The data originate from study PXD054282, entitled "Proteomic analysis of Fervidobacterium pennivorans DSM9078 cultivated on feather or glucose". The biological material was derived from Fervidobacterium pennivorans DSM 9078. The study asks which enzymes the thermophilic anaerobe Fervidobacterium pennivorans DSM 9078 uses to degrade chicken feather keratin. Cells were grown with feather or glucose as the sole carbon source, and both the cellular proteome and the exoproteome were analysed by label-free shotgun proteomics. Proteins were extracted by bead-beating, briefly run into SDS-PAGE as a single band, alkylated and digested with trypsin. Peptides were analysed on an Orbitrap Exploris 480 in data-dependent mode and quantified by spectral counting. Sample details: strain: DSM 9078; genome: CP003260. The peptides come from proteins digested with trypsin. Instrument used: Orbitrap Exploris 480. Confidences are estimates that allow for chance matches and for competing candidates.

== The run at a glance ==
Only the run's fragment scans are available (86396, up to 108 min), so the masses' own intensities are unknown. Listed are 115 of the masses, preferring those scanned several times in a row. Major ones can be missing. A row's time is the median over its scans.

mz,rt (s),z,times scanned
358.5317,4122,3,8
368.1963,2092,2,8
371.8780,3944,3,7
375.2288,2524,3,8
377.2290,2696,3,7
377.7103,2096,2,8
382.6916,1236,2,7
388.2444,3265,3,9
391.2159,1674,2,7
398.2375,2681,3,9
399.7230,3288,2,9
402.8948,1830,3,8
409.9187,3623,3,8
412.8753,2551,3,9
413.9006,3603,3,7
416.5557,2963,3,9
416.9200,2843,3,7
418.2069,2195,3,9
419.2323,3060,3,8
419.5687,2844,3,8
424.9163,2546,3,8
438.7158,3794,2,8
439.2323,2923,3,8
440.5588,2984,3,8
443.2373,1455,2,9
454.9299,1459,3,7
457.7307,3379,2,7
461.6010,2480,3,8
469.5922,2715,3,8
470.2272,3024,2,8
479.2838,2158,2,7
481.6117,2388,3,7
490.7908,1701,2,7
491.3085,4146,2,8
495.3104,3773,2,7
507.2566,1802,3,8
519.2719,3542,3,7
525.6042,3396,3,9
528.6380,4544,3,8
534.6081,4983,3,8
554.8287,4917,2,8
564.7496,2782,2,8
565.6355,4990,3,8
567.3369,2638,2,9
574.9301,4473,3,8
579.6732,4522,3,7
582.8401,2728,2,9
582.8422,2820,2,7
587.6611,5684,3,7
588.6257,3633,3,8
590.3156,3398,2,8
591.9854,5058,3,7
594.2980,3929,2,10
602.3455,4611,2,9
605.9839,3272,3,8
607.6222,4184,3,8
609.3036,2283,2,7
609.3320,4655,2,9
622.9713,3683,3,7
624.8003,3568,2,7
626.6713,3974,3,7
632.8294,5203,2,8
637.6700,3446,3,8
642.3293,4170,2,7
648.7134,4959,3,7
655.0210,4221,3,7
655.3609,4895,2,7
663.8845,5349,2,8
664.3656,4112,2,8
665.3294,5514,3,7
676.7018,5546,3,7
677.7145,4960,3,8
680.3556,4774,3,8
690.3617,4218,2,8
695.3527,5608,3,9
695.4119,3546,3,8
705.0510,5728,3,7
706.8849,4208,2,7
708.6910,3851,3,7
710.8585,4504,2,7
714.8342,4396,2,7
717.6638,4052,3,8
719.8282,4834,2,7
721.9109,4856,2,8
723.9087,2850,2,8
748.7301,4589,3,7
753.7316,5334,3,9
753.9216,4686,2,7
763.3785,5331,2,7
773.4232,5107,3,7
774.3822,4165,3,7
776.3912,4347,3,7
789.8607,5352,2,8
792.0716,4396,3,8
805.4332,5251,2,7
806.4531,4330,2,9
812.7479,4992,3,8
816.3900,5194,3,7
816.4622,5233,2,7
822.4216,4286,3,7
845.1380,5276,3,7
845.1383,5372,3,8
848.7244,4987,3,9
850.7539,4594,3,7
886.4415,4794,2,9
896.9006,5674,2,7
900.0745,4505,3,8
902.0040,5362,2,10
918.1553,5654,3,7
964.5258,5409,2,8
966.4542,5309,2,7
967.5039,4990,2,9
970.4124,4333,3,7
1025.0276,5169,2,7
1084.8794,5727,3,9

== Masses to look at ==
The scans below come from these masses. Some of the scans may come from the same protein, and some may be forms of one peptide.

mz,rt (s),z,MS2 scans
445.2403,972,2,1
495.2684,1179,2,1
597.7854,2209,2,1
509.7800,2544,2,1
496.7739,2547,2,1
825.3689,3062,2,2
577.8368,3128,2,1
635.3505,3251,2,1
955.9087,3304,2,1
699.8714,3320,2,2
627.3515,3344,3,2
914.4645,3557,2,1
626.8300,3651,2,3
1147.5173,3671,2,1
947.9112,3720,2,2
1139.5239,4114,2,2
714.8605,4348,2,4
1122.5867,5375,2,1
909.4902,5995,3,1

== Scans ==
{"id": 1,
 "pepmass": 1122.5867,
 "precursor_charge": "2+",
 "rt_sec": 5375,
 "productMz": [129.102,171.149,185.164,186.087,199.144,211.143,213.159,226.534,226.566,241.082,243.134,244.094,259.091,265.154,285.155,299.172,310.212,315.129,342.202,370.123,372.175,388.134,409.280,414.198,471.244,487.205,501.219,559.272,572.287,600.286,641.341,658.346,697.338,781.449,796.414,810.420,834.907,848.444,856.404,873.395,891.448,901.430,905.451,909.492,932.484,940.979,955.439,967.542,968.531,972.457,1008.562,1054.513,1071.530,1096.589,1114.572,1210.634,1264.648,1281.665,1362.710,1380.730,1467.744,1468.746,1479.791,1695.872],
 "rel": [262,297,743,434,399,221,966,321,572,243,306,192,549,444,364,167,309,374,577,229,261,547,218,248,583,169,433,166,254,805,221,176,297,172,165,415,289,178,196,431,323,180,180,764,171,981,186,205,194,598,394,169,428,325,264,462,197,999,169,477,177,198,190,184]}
Proposed peptides:
1. VLEEEPLVVKDESVENAVVF	almost certain, 99%
Source protein: Small-conductance mechanosensitive channel (Ferpe_1522, H9UDJ7)
Ions assigned: 185.164 = a2, 213.159 = b2, 265.154 = y2, 285.155 = int(NAV), 310.212 = int(PLV), 315.129 = int(ENA), 342.202 = b3, 370.123 = int(EEE-H2O), 372.175 = int(LEE), 388.134 = int(EEE), 409.280 = int(PLVV), 414.198 = int(VENA), 471.244 = b4, 501.219 = int(LEEE), 600.286 = b5, 697.338 = b6, 810.420 = b7, 848.444 = b15++, 905.451 = b16++, 909.492 = b8, 940.979 = b17++, 1008.562 = b9, 1362.710 = b12-H2O, 1380.730 = b12, 1467.744 = b13, 1468.746 = b13 13C, 1695.872 = b15

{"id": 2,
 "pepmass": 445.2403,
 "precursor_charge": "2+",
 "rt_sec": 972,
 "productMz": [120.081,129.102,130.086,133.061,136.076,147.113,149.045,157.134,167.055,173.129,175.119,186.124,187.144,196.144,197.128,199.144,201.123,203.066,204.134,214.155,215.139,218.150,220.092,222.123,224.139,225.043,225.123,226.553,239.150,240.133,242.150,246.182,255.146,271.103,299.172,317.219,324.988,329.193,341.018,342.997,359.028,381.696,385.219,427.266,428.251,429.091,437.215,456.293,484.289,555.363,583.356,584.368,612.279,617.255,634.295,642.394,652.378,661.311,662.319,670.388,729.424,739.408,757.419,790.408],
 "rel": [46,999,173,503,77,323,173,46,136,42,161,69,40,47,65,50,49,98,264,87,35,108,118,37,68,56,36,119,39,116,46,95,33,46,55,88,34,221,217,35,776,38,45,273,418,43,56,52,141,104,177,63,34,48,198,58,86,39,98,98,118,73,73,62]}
Proposed peptides:
1. VREVVSSN	almost certain, 99%
Source protein: Triosephosphate isomerase (tpiA, H9UA75)
Ions assigned: 133.061 = y1, 203.066 = y2-NH3, 220.092 = y2, 239.150 = b2-NH3, 385.219 = b3, 456.293 = a4, 484.289 = b4, 555.363 = a5, 583.356 = b5, 642.394 = a6, 652.378 = b6-H2O, 670.388 = b6, 729.424 = a7, 739.408 = b7-H2O, 757.419 = b7, 790.408 = y7

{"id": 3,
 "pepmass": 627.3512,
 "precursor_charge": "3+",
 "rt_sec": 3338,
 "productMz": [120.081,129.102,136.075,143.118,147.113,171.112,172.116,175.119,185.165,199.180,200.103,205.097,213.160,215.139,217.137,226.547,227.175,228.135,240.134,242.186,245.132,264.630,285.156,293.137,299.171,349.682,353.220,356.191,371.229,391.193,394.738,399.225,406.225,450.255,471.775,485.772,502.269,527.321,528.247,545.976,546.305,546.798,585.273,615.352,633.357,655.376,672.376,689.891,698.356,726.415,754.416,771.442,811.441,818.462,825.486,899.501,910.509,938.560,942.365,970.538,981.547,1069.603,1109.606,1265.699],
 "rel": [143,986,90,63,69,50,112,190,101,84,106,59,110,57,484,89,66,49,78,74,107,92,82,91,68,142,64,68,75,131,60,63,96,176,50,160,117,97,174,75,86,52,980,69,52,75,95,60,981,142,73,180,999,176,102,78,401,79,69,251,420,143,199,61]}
Proposed peptides:
1. MLKELGVQAVIIGHSER	almost certain, 99%
Source protein: Triosephosphate isomerase (tpiA, H9UA75)
Ions assigned: 143.118 = int(LG-CO), 171.112 = int(LG), 175.119 = y1, 185.165 = int(VI-CO), 199.180 = int(II-CO), 200.103 = int(QA), 213.160 = int(VI), 217.137 = a2, 227.175 = int(II), 228.135 = int(VQ), 242.186 = int(LK), 245.132 = b2, 264.630 = y4++, 285.156 = int(GVQ), 293.137 = y5++, 299.171 = b5-H2O++, 349.682 = y6++, 353.220 = int(LKE-H2O), 356.191 = int(GVQA), 371.229 = int(LKE), 391.193 = y3, 399.225 = int(ELGV), 406.225 = y7++, 450.255 = b8++, 485.772 = b9++, 502.269 = b4, 528.247 = y4, 545.976 = y15+++, 546.305 = y10-H2O++, 546.798 = y10-NH3++, 585.273 = y5, 615.352 = b5, 633.357 = y12++, 672.376 = b6, 689.891 = y13++, 698.356 = y6, 754.416 = y14++, 771.442 = b7, 811.441 = y7, 818.462 = y15++, 899.501 = b8, 910.509 = y8, 970.538 = b9, 981.547 = y9, 1069.603 = b10, 1109.606 = y10, 1265.699 = y12

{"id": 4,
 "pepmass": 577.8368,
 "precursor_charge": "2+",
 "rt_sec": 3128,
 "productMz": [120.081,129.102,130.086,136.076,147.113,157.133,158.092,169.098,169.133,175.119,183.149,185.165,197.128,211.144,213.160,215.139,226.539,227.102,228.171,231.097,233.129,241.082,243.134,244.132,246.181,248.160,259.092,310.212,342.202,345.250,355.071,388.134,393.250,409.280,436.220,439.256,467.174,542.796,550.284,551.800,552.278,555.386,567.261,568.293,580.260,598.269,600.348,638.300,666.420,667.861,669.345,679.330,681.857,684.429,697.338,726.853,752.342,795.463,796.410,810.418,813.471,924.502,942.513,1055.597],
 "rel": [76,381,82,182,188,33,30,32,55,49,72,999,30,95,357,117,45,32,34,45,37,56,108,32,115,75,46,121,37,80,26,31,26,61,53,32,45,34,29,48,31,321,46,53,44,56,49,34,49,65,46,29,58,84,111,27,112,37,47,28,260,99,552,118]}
Compared with scan 1, this peptide measures about 1089.50 Da lighter. Shared peaks include scan 1's b2, b3, b6 and b7.
Proposed peptides:
1. VLEEEPLVVK	almost certain, 99%
Source protein: Small-conductance mechanosensitive channel (Ferpe_1522, H9UDJ7)
Ions assigned: 129.102 = y1-H2O, 130.086 = y1-NH3, 147.113 = y1, 183.149 = int(PL-CO), 185.165 = a2, 211.144 = int(PL), 213.160 = b2, 215.139 = int(LE-CO), 227.102 = int(EP), 228.171 = y2-H2O, 231.097 = int(EE-CO), 241.082 = int(EE-H2O), 243.134 = int(LE), 246.181 = y2, 259.092 = int(EE), 310.212 = int(PLV), 342.202 = b3, 345.250 = y3, 388.134 = int(EEE), 409.280 = int(PLVV), 439.256 = int(EPLV), 555.386 = y5, 666.420 = y6-H2O, 669.345 = a6, 679.330 = b6-H2O, 684.429 = y6, 697.338 = b6, 795.463 = y7-H2O, 810.418 = b7, 813.471 = y7, 924.502 = y8-H2O, 942.513 = y8, 1055.597 = y9

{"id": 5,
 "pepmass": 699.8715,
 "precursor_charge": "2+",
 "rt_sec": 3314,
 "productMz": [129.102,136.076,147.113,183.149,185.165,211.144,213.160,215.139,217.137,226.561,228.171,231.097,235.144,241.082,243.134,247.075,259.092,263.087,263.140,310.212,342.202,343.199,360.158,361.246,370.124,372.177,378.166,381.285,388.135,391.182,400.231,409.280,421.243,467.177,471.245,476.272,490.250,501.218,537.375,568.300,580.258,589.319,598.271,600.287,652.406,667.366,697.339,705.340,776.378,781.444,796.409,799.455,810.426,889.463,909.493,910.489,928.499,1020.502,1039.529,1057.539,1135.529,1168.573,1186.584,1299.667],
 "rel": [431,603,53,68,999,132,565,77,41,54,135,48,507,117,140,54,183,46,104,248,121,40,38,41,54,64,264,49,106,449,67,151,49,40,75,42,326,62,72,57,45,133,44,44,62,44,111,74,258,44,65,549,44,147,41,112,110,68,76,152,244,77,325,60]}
Relative to scan 4, this peptide measures about 244.07 Da heavier. Shared peaks include that scan's b2, b3, b6 and b7. Moved by the same mass: that scan's y1 to 391.182 (y3 here), y2 to 490.250 (y4 here), y3 to 589.319 (y5 here), y5 to 799.455 (y7 here), y6 to 928.499 (y8 here).
Proposed peptides:
1. VLEEEPLVVKDE	almost certain, 99%
Source protein: Small-conductance mechanosensitive channel (Ferpe_1522, H9UDJ7)
Ions assigned: 183.149 = int(PL-CO), 185.165 = a2, 211.144 = int(PL), 213.160 = b2, 215.139 = int(LE-CO), 228.171 = int(VK), 231.097 = int(EE-CO), 241.082 = int(EE-H2O), 243.134 = int(LE), 259.092 = int(EE), 263.087 = y2, 310.212 = int(PLV), 342.202 = b3, 343.199 = int(VKD), 370.124 = int(EEE-H2O), 372.177 = int(LEE), 388.135 = int(EEE), 391.182 = y3, 400.231 = y7++, 409.280 = int(PLVV), 471.245 = b4, 490.250 = y4, 501.218 = int(LEEE), 537.375 = int(PLVVK), 589.319 = y5, 600.287 = b5, 652.406 = int(PLVVKD), 697.339 = b6, 781.444 = y7-H2O, 799.455 = y7, 810.426 = b7, 909.493 = b8, 910.489 = y8-H2O, 928.499 = y8, 1039.529 = y9-H2O, 1057.539 = y9, 1168.573 = y10-H2O, 1186.584 = y10, 1299.667 = y11

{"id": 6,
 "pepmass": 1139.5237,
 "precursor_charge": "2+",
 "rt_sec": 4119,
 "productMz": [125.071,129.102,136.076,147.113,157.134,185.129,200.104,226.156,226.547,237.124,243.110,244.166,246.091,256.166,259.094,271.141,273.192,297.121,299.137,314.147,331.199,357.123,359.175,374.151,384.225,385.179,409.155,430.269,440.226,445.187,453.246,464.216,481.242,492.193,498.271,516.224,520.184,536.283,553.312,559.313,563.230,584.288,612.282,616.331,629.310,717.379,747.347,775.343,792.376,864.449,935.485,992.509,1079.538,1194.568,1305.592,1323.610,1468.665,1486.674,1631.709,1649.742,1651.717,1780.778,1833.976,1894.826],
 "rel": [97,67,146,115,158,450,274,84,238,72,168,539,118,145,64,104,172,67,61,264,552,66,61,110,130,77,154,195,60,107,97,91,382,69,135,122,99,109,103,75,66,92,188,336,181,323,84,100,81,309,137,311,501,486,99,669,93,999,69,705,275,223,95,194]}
Proposed peptides:
1. LAAQNMYYEDSGAFTGEVSPK	almost certain, 99%
Source protein: Triosephosphate isomerase (tpiA, H9UA75)
Ions assigned: 129.102 = y1-H2O, 136.076 = immonium Y, 147.113 = y1, 157.134 = a2, 185.129 = b2, 200.104 = int(AQ), 226.156 = y2-H2O, 243.110 = int(QN), 244.166 = y2, 246.091 = int(NM), 256.166 = b3, 271.141 = int(AAQ), 314.147 = int(AQN), 331.199 = y3, 374.151 = int(QNM), 384.225 = b4, 409.155 = int(NMY), 430.269 = y4, 445.187 = int(AQNM), 481.242 = b5-NH3, 498.271 = b5, 559.313 = y5, 612.282 = b6-NH3, 616.331 = y6, 629.310 = b6, 717.379 = y7, 775.343 = b7-NH3, 792.376 = b7, 864.449 = y8, 935.485 = y9, 992.509 = y10, 1079.538 = y11, 1194.568 = y12, 1305.592 = y13-H2O, 1323.610 = y13, 1468.665 = y14-H2O, 1486.674 = y14, 1649.742 = y15, 1780.778 = y16, 1894.826 = y17

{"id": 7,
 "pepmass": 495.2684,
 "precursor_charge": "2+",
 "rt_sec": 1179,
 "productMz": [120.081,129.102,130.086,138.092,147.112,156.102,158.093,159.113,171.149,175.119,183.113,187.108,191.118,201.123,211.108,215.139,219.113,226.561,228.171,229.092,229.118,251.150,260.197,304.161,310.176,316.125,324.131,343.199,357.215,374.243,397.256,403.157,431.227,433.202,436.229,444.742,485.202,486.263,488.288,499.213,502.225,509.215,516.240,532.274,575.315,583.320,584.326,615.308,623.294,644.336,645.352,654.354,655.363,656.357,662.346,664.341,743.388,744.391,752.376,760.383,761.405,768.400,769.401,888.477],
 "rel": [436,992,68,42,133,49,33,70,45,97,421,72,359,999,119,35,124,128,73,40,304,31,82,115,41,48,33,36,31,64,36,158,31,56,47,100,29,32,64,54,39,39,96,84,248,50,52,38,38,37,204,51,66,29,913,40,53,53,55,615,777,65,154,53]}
Proposed peptides:
1. EVVSSNNIK	almost certain, 99%
Source protein: Triosephosphate isomerase (tpiA, H9UA75)
Ions assigned: 129.102 = y1-H2O, 130.086 = y1-NH3, 147.112 = y1, 159.113 = int(VS-CO), 187.108 = int(VS), 201.123 = a2, 211.108 = b2-H2O, 229.092 = int(NN), 229.118 = b2, 260.197 = y2, 310.176 = b3-H2O, 316.125 = int(SNN), 357.215 = y3-NH3, 374.243 = y3, 403.157 = int(SSNN), 486.263 = precursor-H2O++, 488.288 = y4, 575.315 = y5, 644.336 = y6-H2O, 662.346 = y6, 744.391 = y7-NH3, 761.405 = y7
Likely interfering peptide: VKDLVEER/2 at m/z 494.28, with 175.119 = y1, 228.171 = b2, 304.161 = y2, 343.199 = b3, 433.202 = y3, 532.274 = y4, 645.352 = y5, 760.383 = y6, 888.477 = y7

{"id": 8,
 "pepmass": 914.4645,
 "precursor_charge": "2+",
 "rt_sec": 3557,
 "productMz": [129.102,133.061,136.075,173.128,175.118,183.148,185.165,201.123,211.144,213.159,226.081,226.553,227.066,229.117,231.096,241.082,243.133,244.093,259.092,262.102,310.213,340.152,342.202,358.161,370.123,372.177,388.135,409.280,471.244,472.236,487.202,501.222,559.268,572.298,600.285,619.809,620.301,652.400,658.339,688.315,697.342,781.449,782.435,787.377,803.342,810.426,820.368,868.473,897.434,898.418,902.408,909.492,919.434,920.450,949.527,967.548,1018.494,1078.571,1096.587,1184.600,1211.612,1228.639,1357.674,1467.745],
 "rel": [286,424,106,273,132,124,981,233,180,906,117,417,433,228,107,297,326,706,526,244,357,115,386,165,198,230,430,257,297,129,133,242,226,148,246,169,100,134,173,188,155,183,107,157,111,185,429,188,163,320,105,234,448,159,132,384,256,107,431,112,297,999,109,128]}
Against scan 1, the neutral mass is about 416.24 Da lighter. Recurring here: that scan's b2, b3, b4, b5, b6, b7, b8 and b13.
Proposed peptides:
1. VLEEEPLVVKDESVEN	almost certain, 99%
Source protein: Small-conductance mechanosensitive channel (Ferpe_1522, H9UDJ7)
Ions assigned: 133.061 = y1, 183.148 = int(PL-CO), 185.165 = a2, 201.123 = int(VE-CO), 211.144 = int(PL), 213.159 = b2, 229.117 = int(VE), 231.096 = int(EE-CO), 241.082 = int(EE-H2O), 243.133 = int(LE), 244.093 = y2-H2O, 259.092 = int(EE), 262.102 = y2, 310.213 = int(PLV), 342.202 = b3, 370.123 = int(EEE-H2O), 372.177 = int(LEE), 388.135 = int(EEE), 409.280 = int(PLVV), 471.244 = b4, 472.236 = int(VKDE), 501.222 = int(LEEE), 600.285 = b5, 652.400 = int(PLVVKD), 697.342 = b6, 803.342 = y7-NH3, 810.426 = b7, 820.368 = y7, 902.408 = y8-NH3, 909.492 = b8, 919.434 = y8, 1018.494 = y9, 1211.612 = y11-NH3, 1228.639 = y11, 1357.674 = y12, 1467.745 = b13

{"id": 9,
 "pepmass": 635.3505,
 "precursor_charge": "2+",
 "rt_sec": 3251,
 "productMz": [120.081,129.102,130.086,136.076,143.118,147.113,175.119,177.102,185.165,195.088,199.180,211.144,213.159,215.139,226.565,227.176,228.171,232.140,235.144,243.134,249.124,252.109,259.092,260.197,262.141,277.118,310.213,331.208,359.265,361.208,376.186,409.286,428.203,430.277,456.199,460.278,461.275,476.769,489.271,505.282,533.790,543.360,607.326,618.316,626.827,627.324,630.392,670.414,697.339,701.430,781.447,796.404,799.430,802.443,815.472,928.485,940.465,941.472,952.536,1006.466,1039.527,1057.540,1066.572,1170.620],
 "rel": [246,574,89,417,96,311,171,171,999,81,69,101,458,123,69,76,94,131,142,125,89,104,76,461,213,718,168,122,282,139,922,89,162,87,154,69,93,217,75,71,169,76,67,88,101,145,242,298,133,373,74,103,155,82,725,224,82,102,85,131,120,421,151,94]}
Compared with scan 4, this peptide measures about 115.03 Da heavier. The peaks in common include that scan's b2 and b6. Shifted by that mass: that scan's y1 to 262.141 (y2 here), y2 to 361.208 (y3 here), y3 to 460.278 (y4 here), y5 to 670.414 (y6 here), y8 to 1057.540 (y9 here).
Proposed peptides:
1. VLEEEPLVVKD	almost certain, 99%
Source protein: Small-conductance mechanosensitive channel (Ferpe_1522, H9UDJ7)
Ions assigned: 185.165 = a2, 213.159 = b2, 262.141 = y2, 310.213 = int(PLV), 361.208 = y3, 460.278 = y4, 670.414 = y6, 697.339 = b6, 781.447 = y7-H2O, 1039.527 = y9-H2O, 1057.540 = y9, 1170.620 = y10

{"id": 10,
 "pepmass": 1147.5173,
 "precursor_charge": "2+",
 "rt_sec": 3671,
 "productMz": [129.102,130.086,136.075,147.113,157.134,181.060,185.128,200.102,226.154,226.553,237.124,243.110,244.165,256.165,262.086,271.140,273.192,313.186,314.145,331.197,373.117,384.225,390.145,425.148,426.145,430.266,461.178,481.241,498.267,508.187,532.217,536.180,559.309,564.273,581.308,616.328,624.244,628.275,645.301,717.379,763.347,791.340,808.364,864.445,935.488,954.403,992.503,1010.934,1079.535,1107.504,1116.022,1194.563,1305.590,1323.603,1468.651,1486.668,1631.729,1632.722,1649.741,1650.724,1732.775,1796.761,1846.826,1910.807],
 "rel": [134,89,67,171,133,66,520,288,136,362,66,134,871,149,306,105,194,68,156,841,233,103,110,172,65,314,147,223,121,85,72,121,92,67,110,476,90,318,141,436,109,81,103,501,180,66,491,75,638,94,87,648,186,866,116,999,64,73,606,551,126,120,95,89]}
Relative to scan 6, this peptide measures about 15.99 Da heavier. Shared peaks include scan 6's y8, y9, y10, y11, y12, y13, y14 and y15. Moved by the same mass: scan 6's b6 to 645.301, b7 to 808.364, y16 to 1796.761, y17 to 1910.807.
Proposed peptides:
1. LAAQNM(+15.99)YYEDSGAFTGEVSPK	almost certain, 99%
Source protein: Triosephosphate isomerase (tpiA, H9UA75)
Ions assigned: 129.102 = y1-H2O, 130.086 = y1-NH3, 136.075 = immonium Y, 147.113 = y1, 157.134 = a2, 185.128 = b2, 200.102 = int(AQ), 226.154 = y2-H2O, 243.110 = int(QN), 244.165 = y2, 256.165 = b3, 262.086 = int(NM(+15.99)), 271.140 = int(AAQ), 313.186 = y3-H2O, 314.145 = int(AQN), 331.197 = y3, 384.225 = b4, 390.145 = int(QNM(+15.99)), 425.148 = int(NM(+15.99)Y), 430.266 = y4, 461.178 = int(AQNM(+15.99)), 481.241 = b5-NH3, 498.267 = b5, 559.309 = y5, 616.328 = y6, 628.275 = b6-NH3, 645.301 = b6, 717.379 = y7, 791.340 = b7-NH3, 808.364 = b7, 864.445 = y8, 935.488 = y9, 954.403 = b8-NH3, 992.503 = y10, 1010.934 = y18-H2O++, 1079.535 = y11, 1194.563 = y12, 1305.590 = y13-H2O, 1323.603 = y13, 1468.651 = y14-H2O, 1486.668 = y14, 1631.729 = y15-H2O, 1632.722 = y15-H2O 13C, 1649.741 = y15, 1732.775 = y16-CH4SO, 1796.761 = y16, 1910.807 = y17

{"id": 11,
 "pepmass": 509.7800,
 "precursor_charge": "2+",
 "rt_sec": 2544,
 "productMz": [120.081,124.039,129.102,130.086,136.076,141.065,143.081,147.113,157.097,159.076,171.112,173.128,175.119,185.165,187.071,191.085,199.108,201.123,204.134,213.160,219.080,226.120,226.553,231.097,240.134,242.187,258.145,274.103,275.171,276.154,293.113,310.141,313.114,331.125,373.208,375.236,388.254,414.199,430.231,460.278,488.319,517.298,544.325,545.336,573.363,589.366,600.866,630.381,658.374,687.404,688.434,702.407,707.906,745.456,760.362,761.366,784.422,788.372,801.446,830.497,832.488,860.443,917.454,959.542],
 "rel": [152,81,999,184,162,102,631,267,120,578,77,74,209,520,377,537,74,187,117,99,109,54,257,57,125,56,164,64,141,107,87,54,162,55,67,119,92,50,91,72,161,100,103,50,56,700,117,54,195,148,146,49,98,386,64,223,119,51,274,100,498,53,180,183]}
Proposed peptides:
1. DASGVTLTVR	almost certain, 99%
Source protein: Small-conductance mechanosensitive channel (Ferpe_1522, H9UDJ7)
Ions assigned: 159.076 = a2, 175.119 = y1, 187.071 = b2, 240.134 = int(GVT-H2O), 258.145 = int(GVT), 274.103 = b3, 313.114 = b4-H2O, 331.125 = b4, 375.236 = y3, 488.319 = y4, 589.366 = y5, 688.434 = y6, 745.456 = y7, 832.488 = y8

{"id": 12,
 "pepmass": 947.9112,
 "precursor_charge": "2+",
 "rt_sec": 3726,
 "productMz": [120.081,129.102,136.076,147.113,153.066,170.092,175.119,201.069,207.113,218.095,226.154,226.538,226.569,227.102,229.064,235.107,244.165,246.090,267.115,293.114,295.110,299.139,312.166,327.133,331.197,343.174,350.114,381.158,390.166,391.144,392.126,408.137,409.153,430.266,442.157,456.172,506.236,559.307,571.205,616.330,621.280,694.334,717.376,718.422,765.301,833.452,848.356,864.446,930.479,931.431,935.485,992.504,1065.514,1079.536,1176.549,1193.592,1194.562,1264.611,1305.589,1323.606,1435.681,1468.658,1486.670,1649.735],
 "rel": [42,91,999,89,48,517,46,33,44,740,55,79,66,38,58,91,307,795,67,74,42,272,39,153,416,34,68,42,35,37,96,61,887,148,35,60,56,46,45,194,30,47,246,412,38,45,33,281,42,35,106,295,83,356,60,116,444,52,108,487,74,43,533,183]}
Against scan 6, this peptide measures about 383.22 Da lighter. The peaks in common include that scan's y8, y9, y10, y11, y12, y13, y14 and y15. Shifted by that mass: scan 6's b6 to 246.090 (b2 here), b7 to 409.153 (b3 here).
Proposed peptides:
1. NMYYEDSGAFTGEVSPK	almost certain, 99%
Source protein: Triosephosphate isomerase (tpiA, H9UA75)
Ions assigned: 120.081 = immonium F, 129.102 = y1-H2O, 136.076 = immonium Y, 147.113 = y1, 218.095 = a2, 226.154 = y2-H2O, 229.064 = b2-NH3, 244.165 = y2, 246.090 = b2, 267.115 = int(MY-CO), 293.114 = int(YE), 295.110 = int(MY), 299.139 = int(YY-CO), 327.133 = int(YY), 331.197 = y3, 381.158 = a3, 391.144 = b3-H2O, 392.126 = b3-NH3, 408.137 = int(YED), 409.153 = b3, 430.266 = y4, 559.307 = y5, 571.205 = int(YYED), 616.330 = y6, 717.376 = y7, 864.446 = y8, 935.485 = y9, 992.504 = y10, 1079.536 = y11, 1176.549 = y12-H2O, 1194.562 = y12, 1305.589 = y13-H2O, 1323.606 = y13, 1468.658 = y14-H2O, 1486.670 = y14, 1649.735 = y15

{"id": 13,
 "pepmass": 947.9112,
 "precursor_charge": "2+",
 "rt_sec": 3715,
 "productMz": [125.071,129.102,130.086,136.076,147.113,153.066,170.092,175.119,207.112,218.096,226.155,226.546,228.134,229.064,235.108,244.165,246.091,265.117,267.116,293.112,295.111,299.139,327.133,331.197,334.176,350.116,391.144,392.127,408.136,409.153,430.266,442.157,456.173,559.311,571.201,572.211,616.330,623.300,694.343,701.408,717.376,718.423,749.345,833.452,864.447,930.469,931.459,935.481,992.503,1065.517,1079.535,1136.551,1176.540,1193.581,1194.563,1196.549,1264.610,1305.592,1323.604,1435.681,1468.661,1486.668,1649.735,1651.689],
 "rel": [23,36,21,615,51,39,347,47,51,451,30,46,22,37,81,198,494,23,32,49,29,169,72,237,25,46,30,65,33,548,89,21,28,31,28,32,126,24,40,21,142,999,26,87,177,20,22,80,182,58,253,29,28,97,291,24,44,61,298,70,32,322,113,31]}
Same precursor as scan 12 and at about the same time. Recurring here: scan 12's y8, y9, y10, y11, y12, y13, y14 and y15.
Proposed peptides:
1. NMYYEDSGAFTGEVSPK	almost certain, 99%
Source protein: Triosephosphate isomerase (tpiA, H9UA75)
Ions assigned: 129.102 = y1-H2O, 130.086 = y1-NH3, 136.076 = immonium Y, 147.113 = y1, 218.096 = a2, 226.155 = y2-H2O, 229.064 = b2-NH3, 244.165 = y2, 246.091 = b2, 265.117 = int(YE-CO), 267.116 = int(MY-CO), 293.112 = int(YE), 295.111 = int(MY), 299.139 = int(YY-CO), 327.133 = int(YY), 331.197 = y3, 391.144 = b3-H2O, 392.127 = b3-NH3, 409.153 = b3, 430.266 = y4, 456.173 = int(YYE), 559.311 = y5, 571.201 = int(YYED), 572.211 = b4, 616.330 = y6, 717.376 = y7, 864.447 = y8, 935.481 = y9, 992.503 = y10, 1079.535 = y11, 1194.563 = y12, 1305.592 = y13-H2O, 1323.604 = y13, 1468.661 = y14-H2O, 1486.668 = y14, 1649.735 = y15

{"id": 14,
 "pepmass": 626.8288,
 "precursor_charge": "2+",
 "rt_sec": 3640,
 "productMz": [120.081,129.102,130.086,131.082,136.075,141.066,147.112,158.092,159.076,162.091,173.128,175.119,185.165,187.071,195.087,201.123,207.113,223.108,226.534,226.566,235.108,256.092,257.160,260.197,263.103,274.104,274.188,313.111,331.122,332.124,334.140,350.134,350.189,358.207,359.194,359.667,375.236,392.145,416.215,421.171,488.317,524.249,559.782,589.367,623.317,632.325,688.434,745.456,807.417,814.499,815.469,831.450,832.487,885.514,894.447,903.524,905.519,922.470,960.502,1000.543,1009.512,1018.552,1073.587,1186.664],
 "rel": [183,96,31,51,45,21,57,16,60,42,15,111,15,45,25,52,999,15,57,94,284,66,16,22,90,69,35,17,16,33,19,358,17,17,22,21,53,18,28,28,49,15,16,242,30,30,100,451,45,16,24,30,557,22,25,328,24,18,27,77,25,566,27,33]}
Compared with scan 11, the neutral mass is about 234.10 Da heavier. Shared peaks include that scan's y1, y3, y4, y5, y6, y7 and y8. Shifted by that mass: that scan's b2 to 421.171 (b4 here).
Proposed peptides:
1. SFDASGVTLTVR	almost certain, 99%
Source protein: Small-conductance mechanosensitive channel (Ferpe_1522, H9UDJ7)
Ions assigned: 120.081 = immonium F, 131.082 = int(AS-CO), 141.066 = int(AS-H2O), 158.092 = y1-NH3, 159.076 = int(AS), 173.128 = int(VT-CO), 175.119 = y1, 187.071 = int(DA), 201.123 = int(VT), 207.113 = a2, 235.108 = b2, 256.092 = int(DAS-H2O), 257.160 = y2-NH3, 263.103 = int(FD), 274.104 = int(DAS), 274.188 = y2, 331.122 = int(DASG), 332.124 = b3-H2O, 334.140 = int(FDA), 350.134 = b3, 358.207 = y3-NH3, 375.236 = y3, 421.171 = b4, 488.317 = y4, 589.367 = y5, 688.434 = y6, 745.456 = y7, 815.469 = y8-NH3, 832.487 = y8, 885.514 = y9-H2O, 903.524 = y9, 1000.543 = y10-H2O, 1018.552 = y10

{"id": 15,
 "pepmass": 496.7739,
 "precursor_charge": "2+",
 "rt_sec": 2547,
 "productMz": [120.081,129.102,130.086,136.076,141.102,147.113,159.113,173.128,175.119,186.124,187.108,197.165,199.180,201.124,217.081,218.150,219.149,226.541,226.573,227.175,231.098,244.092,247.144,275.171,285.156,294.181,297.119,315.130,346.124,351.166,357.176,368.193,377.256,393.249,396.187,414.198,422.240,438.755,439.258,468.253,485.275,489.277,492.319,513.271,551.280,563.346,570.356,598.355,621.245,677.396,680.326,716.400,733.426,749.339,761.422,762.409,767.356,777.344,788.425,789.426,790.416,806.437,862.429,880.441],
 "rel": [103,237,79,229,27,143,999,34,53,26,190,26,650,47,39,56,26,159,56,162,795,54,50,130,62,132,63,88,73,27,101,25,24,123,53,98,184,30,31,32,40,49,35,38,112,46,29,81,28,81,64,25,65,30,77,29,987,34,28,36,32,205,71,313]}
Proposed peptides:
1. SVENAVVFK	almost certain, 99%
Source protein: Small-conductance mechanosensitive channel (Ferpe_1522, H9UDJ7)
Ions assigned: 120.081 = immonium F, 129.102 = y1-H2O, 130.086 = y1-NH3, 147.113 = y1, 159.113 = a2, 187.108 = b2, 285.156 = int(NAV), 294.181 = y2, 297.119 = int(ENA-H2O), 315.130 = int(ENA), 393.249 = y3, 414.198 = int(VENA), 492.319 = y4, 677.396 = y6, 788.425 = y7-H2O, 806.437 = y7

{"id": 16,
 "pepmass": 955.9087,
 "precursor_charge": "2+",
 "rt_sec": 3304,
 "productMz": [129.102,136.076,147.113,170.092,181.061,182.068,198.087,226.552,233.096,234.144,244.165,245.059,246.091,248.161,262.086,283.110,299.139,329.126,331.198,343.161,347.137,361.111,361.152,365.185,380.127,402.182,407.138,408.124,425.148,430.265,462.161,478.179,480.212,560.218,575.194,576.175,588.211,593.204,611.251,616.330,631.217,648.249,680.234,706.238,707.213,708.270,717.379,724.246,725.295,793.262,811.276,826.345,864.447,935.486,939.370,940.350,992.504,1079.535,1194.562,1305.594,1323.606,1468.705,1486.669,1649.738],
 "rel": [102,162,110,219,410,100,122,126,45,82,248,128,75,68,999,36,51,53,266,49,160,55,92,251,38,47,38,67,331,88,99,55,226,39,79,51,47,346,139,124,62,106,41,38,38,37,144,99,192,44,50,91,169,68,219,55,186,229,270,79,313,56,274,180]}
Relative to scan 12, this peptide measures about 15.99 Da heavier. Shared peaks include scan 12's y8, y9, y10, y11, y12, y13, y14 and y15. Moved by the same mass: that scan's b2 to 262.086, b3 to 425.148.
Proposed peptides:
1. NM(+15.99)YYEDSGAFTGEVSPK	almost certain, 99%
Source protein: Triosephosphate isomerase (tpiA, H9UA75)
Ions assigned: 129.102 = y1-H2O, 136.076 = immonium Y, 147.113 = y1, 198.087 = b2-CH4SO, 244.165 = y2, 245.059 = b2-NH3, 262.086 = b2, 331.198 = y3, 361.152 = b3-CH4SO, 407.138 = b3-H2O, 408.124 = b3-NH3, 425.148 = b3, 430.265 = y4, 560.218 = a4, 588.211 = b4, 616.330 = y6, 717.379 = y7, 864.447 = y8, 935.486 = y9, 992.504 = y10, 1079.535 = y11, 1194.562 = y12, 1305.594 = y13-H2O, 1323.606 = y13, 1486.669 = y14, 1649.738 = y15

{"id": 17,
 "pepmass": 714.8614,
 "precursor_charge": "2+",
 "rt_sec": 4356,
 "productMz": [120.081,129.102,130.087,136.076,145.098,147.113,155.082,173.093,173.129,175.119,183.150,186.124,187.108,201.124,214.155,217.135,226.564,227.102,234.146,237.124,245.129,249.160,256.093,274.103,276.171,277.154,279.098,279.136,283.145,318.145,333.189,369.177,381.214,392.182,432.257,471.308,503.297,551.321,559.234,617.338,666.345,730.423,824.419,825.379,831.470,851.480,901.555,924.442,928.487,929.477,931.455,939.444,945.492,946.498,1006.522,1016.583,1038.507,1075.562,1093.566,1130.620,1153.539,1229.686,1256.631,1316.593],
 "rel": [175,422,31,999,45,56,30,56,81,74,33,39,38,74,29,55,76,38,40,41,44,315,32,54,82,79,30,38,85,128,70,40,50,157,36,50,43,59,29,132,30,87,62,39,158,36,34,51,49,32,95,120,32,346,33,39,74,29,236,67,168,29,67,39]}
Proposed peptides:
1. ATYFDTLNAVASR	almost certain, 99%
Source protein: Small-conductance mechanosensitive channel (Ferpe_1522, H9UDJ7)
Ions assigned: 120.081 = immonium F, 136.076 = immonium Y, 145.098 = a2, 155.082 = b2-H2O, 173.093 = b2, 175.119 = y1, 318.145 = b3-H2O, 333.189 = y3, 432.257 = y4, 503.297 = y5, 617.338 = y6, 730.423 = y7, 831.470 = y8, 928.487 = y9-H2O, 929.477 = y9-NH3, 946.498 = y9, 1075.562 = y10-H2O, 1093.566 = y10, 1256.631 = y11

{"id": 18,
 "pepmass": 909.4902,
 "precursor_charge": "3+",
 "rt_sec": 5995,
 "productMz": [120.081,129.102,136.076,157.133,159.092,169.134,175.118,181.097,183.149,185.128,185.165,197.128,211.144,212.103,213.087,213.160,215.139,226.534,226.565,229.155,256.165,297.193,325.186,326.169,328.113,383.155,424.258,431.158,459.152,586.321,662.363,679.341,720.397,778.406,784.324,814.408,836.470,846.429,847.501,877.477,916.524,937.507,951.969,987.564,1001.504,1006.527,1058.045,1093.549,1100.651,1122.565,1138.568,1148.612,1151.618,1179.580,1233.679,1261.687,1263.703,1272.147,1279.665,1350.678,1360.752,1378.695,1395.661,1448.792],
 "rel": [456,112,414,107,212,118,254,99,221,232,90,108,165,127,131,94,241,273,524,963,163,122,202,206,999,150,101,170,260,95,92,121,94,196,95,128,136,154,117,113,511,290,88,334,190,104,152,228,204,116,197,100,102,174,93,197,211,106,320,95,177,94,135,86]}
Proposed peptides:
1. TLVNALAGFNSFDIYIAPVFVALDR	highly likely, 90%
Source protein: Triosephosphate isomerase (tpiA, H9UA75)
Ions assigned: 120.081 = immonium F, 136.076 = immonium Y, 175.118 = y1, 197.128 = b2-H2O, 215.139 = b2, 256.165 = int(ALA), 720.397 = y6, 916.524 = y8, 987.564 = y9, 1058.045 = y19++, 1100.651 = y10, 1263.703 = y11, 1350.678 = b13

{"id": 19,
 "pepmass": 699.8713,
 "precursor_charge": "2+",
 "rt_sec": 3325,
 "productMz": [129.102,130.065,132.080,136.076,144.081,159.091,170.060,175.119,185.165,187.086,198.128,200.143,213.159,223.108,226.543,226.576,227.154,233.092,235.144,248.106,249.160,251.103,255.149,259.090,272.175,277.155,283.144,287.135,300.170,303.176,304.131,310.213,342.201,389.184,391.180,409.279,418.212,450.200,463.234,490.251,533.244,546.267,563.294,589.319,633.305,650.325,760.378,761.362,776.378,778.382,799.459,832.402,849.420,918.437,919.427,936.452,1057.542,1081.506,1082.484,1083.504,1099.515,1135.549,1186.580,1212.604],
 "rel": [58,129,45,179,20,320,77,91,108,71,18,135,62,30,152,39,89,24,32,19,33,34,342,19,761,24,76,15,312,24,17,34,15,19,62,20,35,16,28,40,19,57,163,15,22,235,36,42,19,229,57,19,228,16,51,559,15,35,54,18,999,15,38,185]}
Same precursor as scan 5 and at about the same time. The peaks in common include scan 5's b2, b3, y3, y4, y5, y7, y9 and y10.
Proposed peptides:
1. VLEEEPLVVKDE	highly likely, 85%
2. other	less likely, 15%
Source protein: Small-conductance mechanosensitive channel (Ferpe_1522, H9UDJ7)
Ions assigned: 185.165 = a2, 213.159 = b2, 342.201 = b3, 391.180 = y3, 490.251 = y4, 589.319 = y5, 799.459 = y7, 1057.542 = y9, 1186.580 = y10

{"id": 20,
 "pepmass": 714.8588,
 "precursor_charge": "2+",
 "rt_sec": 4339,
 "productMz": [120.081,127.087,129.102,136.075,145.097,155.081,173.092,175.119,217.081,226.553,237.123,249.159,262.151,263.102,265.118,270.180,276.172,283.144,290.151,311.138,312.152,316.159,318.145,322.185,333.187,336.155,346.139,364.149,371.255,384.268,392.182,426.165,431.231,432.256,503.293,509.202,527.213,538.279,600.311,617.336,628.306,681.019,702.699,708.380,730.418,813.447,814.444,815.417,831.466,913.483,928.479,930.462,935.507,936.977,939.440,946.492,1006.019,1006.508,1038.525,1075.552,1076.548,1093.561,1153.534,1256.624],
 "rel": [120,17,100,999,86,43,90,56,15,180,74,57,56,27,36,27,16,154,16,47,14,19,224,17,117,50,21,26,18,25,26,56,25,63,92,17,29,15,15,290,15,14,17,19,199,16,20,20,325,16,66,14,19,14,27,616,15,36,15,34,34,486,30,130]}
The same precursor as scan 17 and at about the same time. The peaks in common include scan 17's y4, y5, y6, y7, y8, y9, y10 and y11.
Proposed peptides:
1. ATYFDTLNAVASR	almost certain, 99%
Source protein: Small-conductance mechanosensitive channel (Ferpe_1522, H9UDJ7)
Ions assigned: 120.081 = immonium F, 136.075 = immonium Y, 145.097 = a2, 155.081 = b2-H2O, 173.092 = b2, 175.119 = y1, 217.081 = int(DT), 237.123 = int(TY-CO), 262.151 = y2, 263.102 = int(FD), 265.118 = int(TY), 283.144 = int(YF-CO), 311.138 = int(YF), 316.159 = y3-NH3, 318.145 = b3-H2O, 333.187 = y3, 336.155 = b3, 346.139 = int(FDT-H2O), 364.149 = int(FDT), 426.165 = int(YFD), 432.256 = y4, 503.293 = y5, 527.213 = int(TYFD), 538.279 = y10-H2O++, 600.311 = y6-NH3, 617.336 = y6, 730.418 = y7, 814.444 = y8-NH3, 831.466 = y8, 928.479 = y9-H2O, 946.492 = y9, 1075.552 = y10-H2O, 1076.548 = y10-H2O 13C, 1093.561 = y10, 1256.624 = y11

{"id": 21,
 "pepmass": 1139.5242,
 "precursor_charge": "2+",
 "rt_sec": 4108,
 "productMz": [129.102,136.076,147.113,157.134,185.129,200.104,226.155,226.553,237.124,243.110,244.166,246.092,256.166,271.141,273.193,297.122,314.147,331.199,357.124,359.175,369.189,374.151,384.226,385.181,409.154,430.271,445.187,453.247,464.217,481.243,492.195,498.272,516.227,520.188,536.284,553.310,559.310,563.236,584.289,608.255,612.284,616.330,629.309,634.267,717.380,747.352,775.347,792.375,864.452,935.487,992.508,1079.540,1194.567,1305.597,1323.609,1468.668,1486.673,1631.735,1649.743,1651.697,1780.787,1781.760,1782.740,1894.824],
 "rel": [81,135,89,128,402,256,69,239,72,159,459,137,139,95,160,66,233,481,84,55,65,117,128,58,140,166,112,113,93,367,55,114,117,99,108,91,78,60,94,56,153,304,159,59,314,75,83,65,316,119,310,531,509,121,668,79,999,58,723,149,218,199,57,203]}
Same precursor as scan 6 and at about the same time. Recurring here: that scan's y10, y11, y12, y13, y14, y15, y16 and y17.
Proposed peptides:
1. LAAQNMYYEDSGAFTGEVSPK	almost certain, 99%
Source protein: Triosephosphate isomerase (tpiA, H9UA75)
Ions assigned: 129.102 = y1-H2O, 136.076 = immonium Y, 147.113 = y1, 157.134 = a2, 185.129 = b2, 200.104 = int(AQ), 226.155 = y2-H2O, 243.110 = int(QN), 244.166 = y2, 246.092 = int(NM), 256.166 = b3, 271.141 = int(AAQ), 314.147 = int(AQN), 331.199 = y3, 374.151 = int(QNM), 384.226 = b4, 385.181 = int(AAQN), 409.154 = int(NMY), 430.271 = y4, 445.187 = int(AQNM), 481.243 = b5-NH3, 498.272 = b5, 559.310 = y5, 612.284 = b6-NH3, 616.330 = y6, 629.309 = b6, 717.380 = y7, 775.347 = b7-NH3, 792.375 = b7, 864.452 = y8, 935.487 = y9, 992.508 = y10, 1079.540 = y11, 1194.567 = y12, 1305.597 = y13-H2O, 1323.609 = y13, 1468.668 = y14-H2O, 1486.673 = y14, 1631.735 = y15-H2O, 1649.743 = y15, 1780.787 = y16, 1894.824 = y17

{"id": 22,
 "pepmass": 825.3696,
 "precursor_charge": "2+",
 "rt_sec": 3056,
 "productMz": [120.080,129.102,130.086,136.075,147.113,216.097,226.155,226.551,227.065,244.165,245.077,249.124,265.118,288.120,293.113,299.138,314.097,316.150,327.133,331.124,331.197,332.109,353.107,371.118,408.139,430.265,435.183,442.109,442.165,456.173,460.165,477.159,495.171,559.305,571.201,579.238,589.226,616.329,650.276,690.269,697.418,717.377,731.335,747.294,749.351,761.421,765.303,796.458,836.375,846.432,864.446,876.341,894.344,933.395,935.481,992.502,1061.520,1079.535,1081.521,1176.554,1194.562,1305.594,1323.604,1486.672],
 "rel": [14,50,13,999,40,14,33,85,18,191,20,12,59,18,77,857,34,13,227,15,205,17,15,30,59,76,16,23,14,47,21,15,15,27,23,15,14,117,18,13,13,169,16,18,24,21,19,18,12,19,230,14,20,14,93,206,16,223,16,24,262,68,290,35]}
Compared with scan 12, the neutral mass is about 245.08 Da lighter. Recurring here: that scan's y7, y8, y9, y10, y11, y12, y13 and y14.
Proposed peptides:
1. YYEDSGAFTGEVSPK	almost certain, 99%
Source protein: Triosephosphate isomerase (tpiA, H9UA75)
Ions assigned: 120.080 = immonium F, 129.102 = y1-H2O, 130.086 = y1-NH3, 136.075 = immonium Y, 147.113 = y1, 216.097 = int(SGA), 226.155 = y2-H2O, 227.065 = int(ED-H2O), 244.165 = y2, 245.077 = int(ED), 249.124 = int(FT), 265.118 = int(YE-CO), 288.120 = int(TGE), 293.113 = int(YE), 299.138 = a2, 314.097 = int(EDS-H2O), 316.150 = int(EVS), 327.133 = b2, 331.124 = int(DSGA), 331.197 = y3, 332.109 = int(EDS), 408.139 = int(YED), 430.265 = y4, 435.183 = int(FTGE), 456.173 = b3, 495.171 = int(YEDS), 559.305 = y5, 571.201 = b4, 616.329 = y6, 717.377 = y7, 846.432 = y8-H2O, 864.446 = y8, 935.481 = y9, 992.502 = y10, 1061.520 = y11-H2O, 1079.535 = y11, 1176.554 = y12-H2O, 1194.562 = y12, 1305.594 = y13-H2O, 1323.604 = y13, 1486.672 = y14

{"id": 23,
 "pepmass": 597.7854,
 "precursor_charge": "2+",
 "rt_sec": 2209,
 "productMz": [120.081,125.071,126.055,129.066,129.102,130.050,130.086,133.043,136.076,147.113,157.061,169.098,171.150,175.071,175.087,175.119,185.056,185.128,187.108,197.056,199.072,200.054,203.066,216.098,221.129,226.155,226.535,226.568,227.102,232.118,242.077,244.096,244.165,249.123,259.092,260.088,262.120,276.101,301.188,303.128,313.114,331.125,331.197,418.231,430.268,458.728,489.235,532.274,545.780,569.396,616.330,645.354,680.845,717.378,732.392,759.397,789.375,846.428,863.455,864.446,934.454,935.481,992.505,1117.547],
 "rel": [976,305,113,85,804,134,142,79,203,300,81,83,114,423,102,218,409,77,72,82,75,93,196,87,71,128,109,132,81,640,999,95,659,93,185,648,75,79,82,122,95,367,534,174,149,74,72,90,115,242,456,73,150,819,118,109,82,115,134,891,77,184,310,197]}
Against scan 22, the neutral mass is about 455.17 Da lighter. The peaks in common include that scan's y2, y3, y4, y6, y7, y8, y9 and y10.
Proposed peptides:
1. DSGAFTGEVSPK	almost certain, 99%
Source protein: Triosephosphate isomerase (tpiA, H9UA75)
Ions assigned: 120.081 = immonium F, 129.066 = int(GA), 129.102 = y1-H2O, 130.086 = y1-NH3, 147.113 = y1, 169.098 = int(VS-H2O), 175.071 = a2, 185.056 = b2-H2O, 187.108 = int(VS), 203.066 = b2, 216.098 = int(SGA), 221.129 = int(FT-CO), 226.155 = y2-H2O, 242.077 = b3-H2O, 244.165 = y2, 249.123 = int(FT), 260.088 = b3, 303.128 = a4, 313.114 = b4-H2O, 331.125 = b4, 331.197 = y3, 430.268 = y4, 616.330 = y6, 717.378 = y7, 846.428 = y8-H2O, 864.446 = y8, 935.481 = y9, 992.505 = y10

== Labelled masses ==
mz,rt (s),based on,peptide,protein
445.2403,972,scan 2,VREVVSSN,tpiA
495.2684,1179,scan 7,EVVSSNNIK,tpiA
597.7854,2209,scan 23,DSGAFTGEVSPK,tpiA
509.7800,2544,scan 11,DASGVTLTVR,Small-conductance mechanosensitive channel (H9UDJ7)
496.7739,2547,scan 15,SVENAVVFK,Small-conductance mechanosensitive channel (H9UDJ7)
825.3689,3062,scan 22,YYEDSGAFTGEVSPK,tpiA
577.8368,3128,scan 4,VLEEEPLVVK,Small-conductance mechanosensitive channel (H9UDJ7)
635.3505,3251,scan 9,VLEEEPLVVKD,Small-conductance mechanosensitive channel (H9UDJ7)
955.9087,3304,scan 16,NM(+15.99)YYEDSGAFTGEVSPK,tpiA
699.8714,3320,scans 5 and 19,VLEEEPLVVKDE,Small-conductance mechanosensitive channel (H9UDJ7)
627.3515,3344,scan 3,MLKELGVQAVIIGHSER,tpiA
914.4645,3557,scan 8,VLEEEPLVVKDESVEN,Small-conductance mechanosensitive channel (H9UDJ7)
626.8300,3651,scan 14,SFDASGVTLTVR,Small-conductance mechanosensitive channel (H9UDJ7)
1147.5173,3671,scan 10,LAAQNM(+15.99)YYEDSGAFTGEVSPK,tpiA
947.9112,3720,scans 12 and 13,NMYYEDSGAFTGEVSPK,tpiA
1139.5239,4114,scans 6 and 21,LAAQNMYYEDSGAFTGEVSPK,tpiA
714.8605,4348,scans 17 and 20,ATYFDTLNAVASR,Small-conductance mechanosensitive channel (H9UDJ7)
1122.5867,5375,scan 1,VLEEEPLVVKDESVENAVVF,Small-conductance mechanosensitive channel (H9UDJ7)
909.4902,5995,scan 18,TLVNALAGFNSFDIYIAPVFVALDR,tpiA

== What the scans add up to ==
- Scans 1, 4, 5, 8, 9, 11, 14, 15, 17, 19 and 20: 9 peptides of Small-conductance mechanosensitive channel (Ferpe_1522, H9UDJ7). These scans cover residues 186-218 and 224-236 of its 260 residues.
- Scans 2, 3, 6, 7, 10, 12, 13, 16, 18, 21, 22 and 23: 8 peptides of Triosephosphate isomerase (tpiA, H9UA75). These scans cover residues 14-87 of its 243 residues.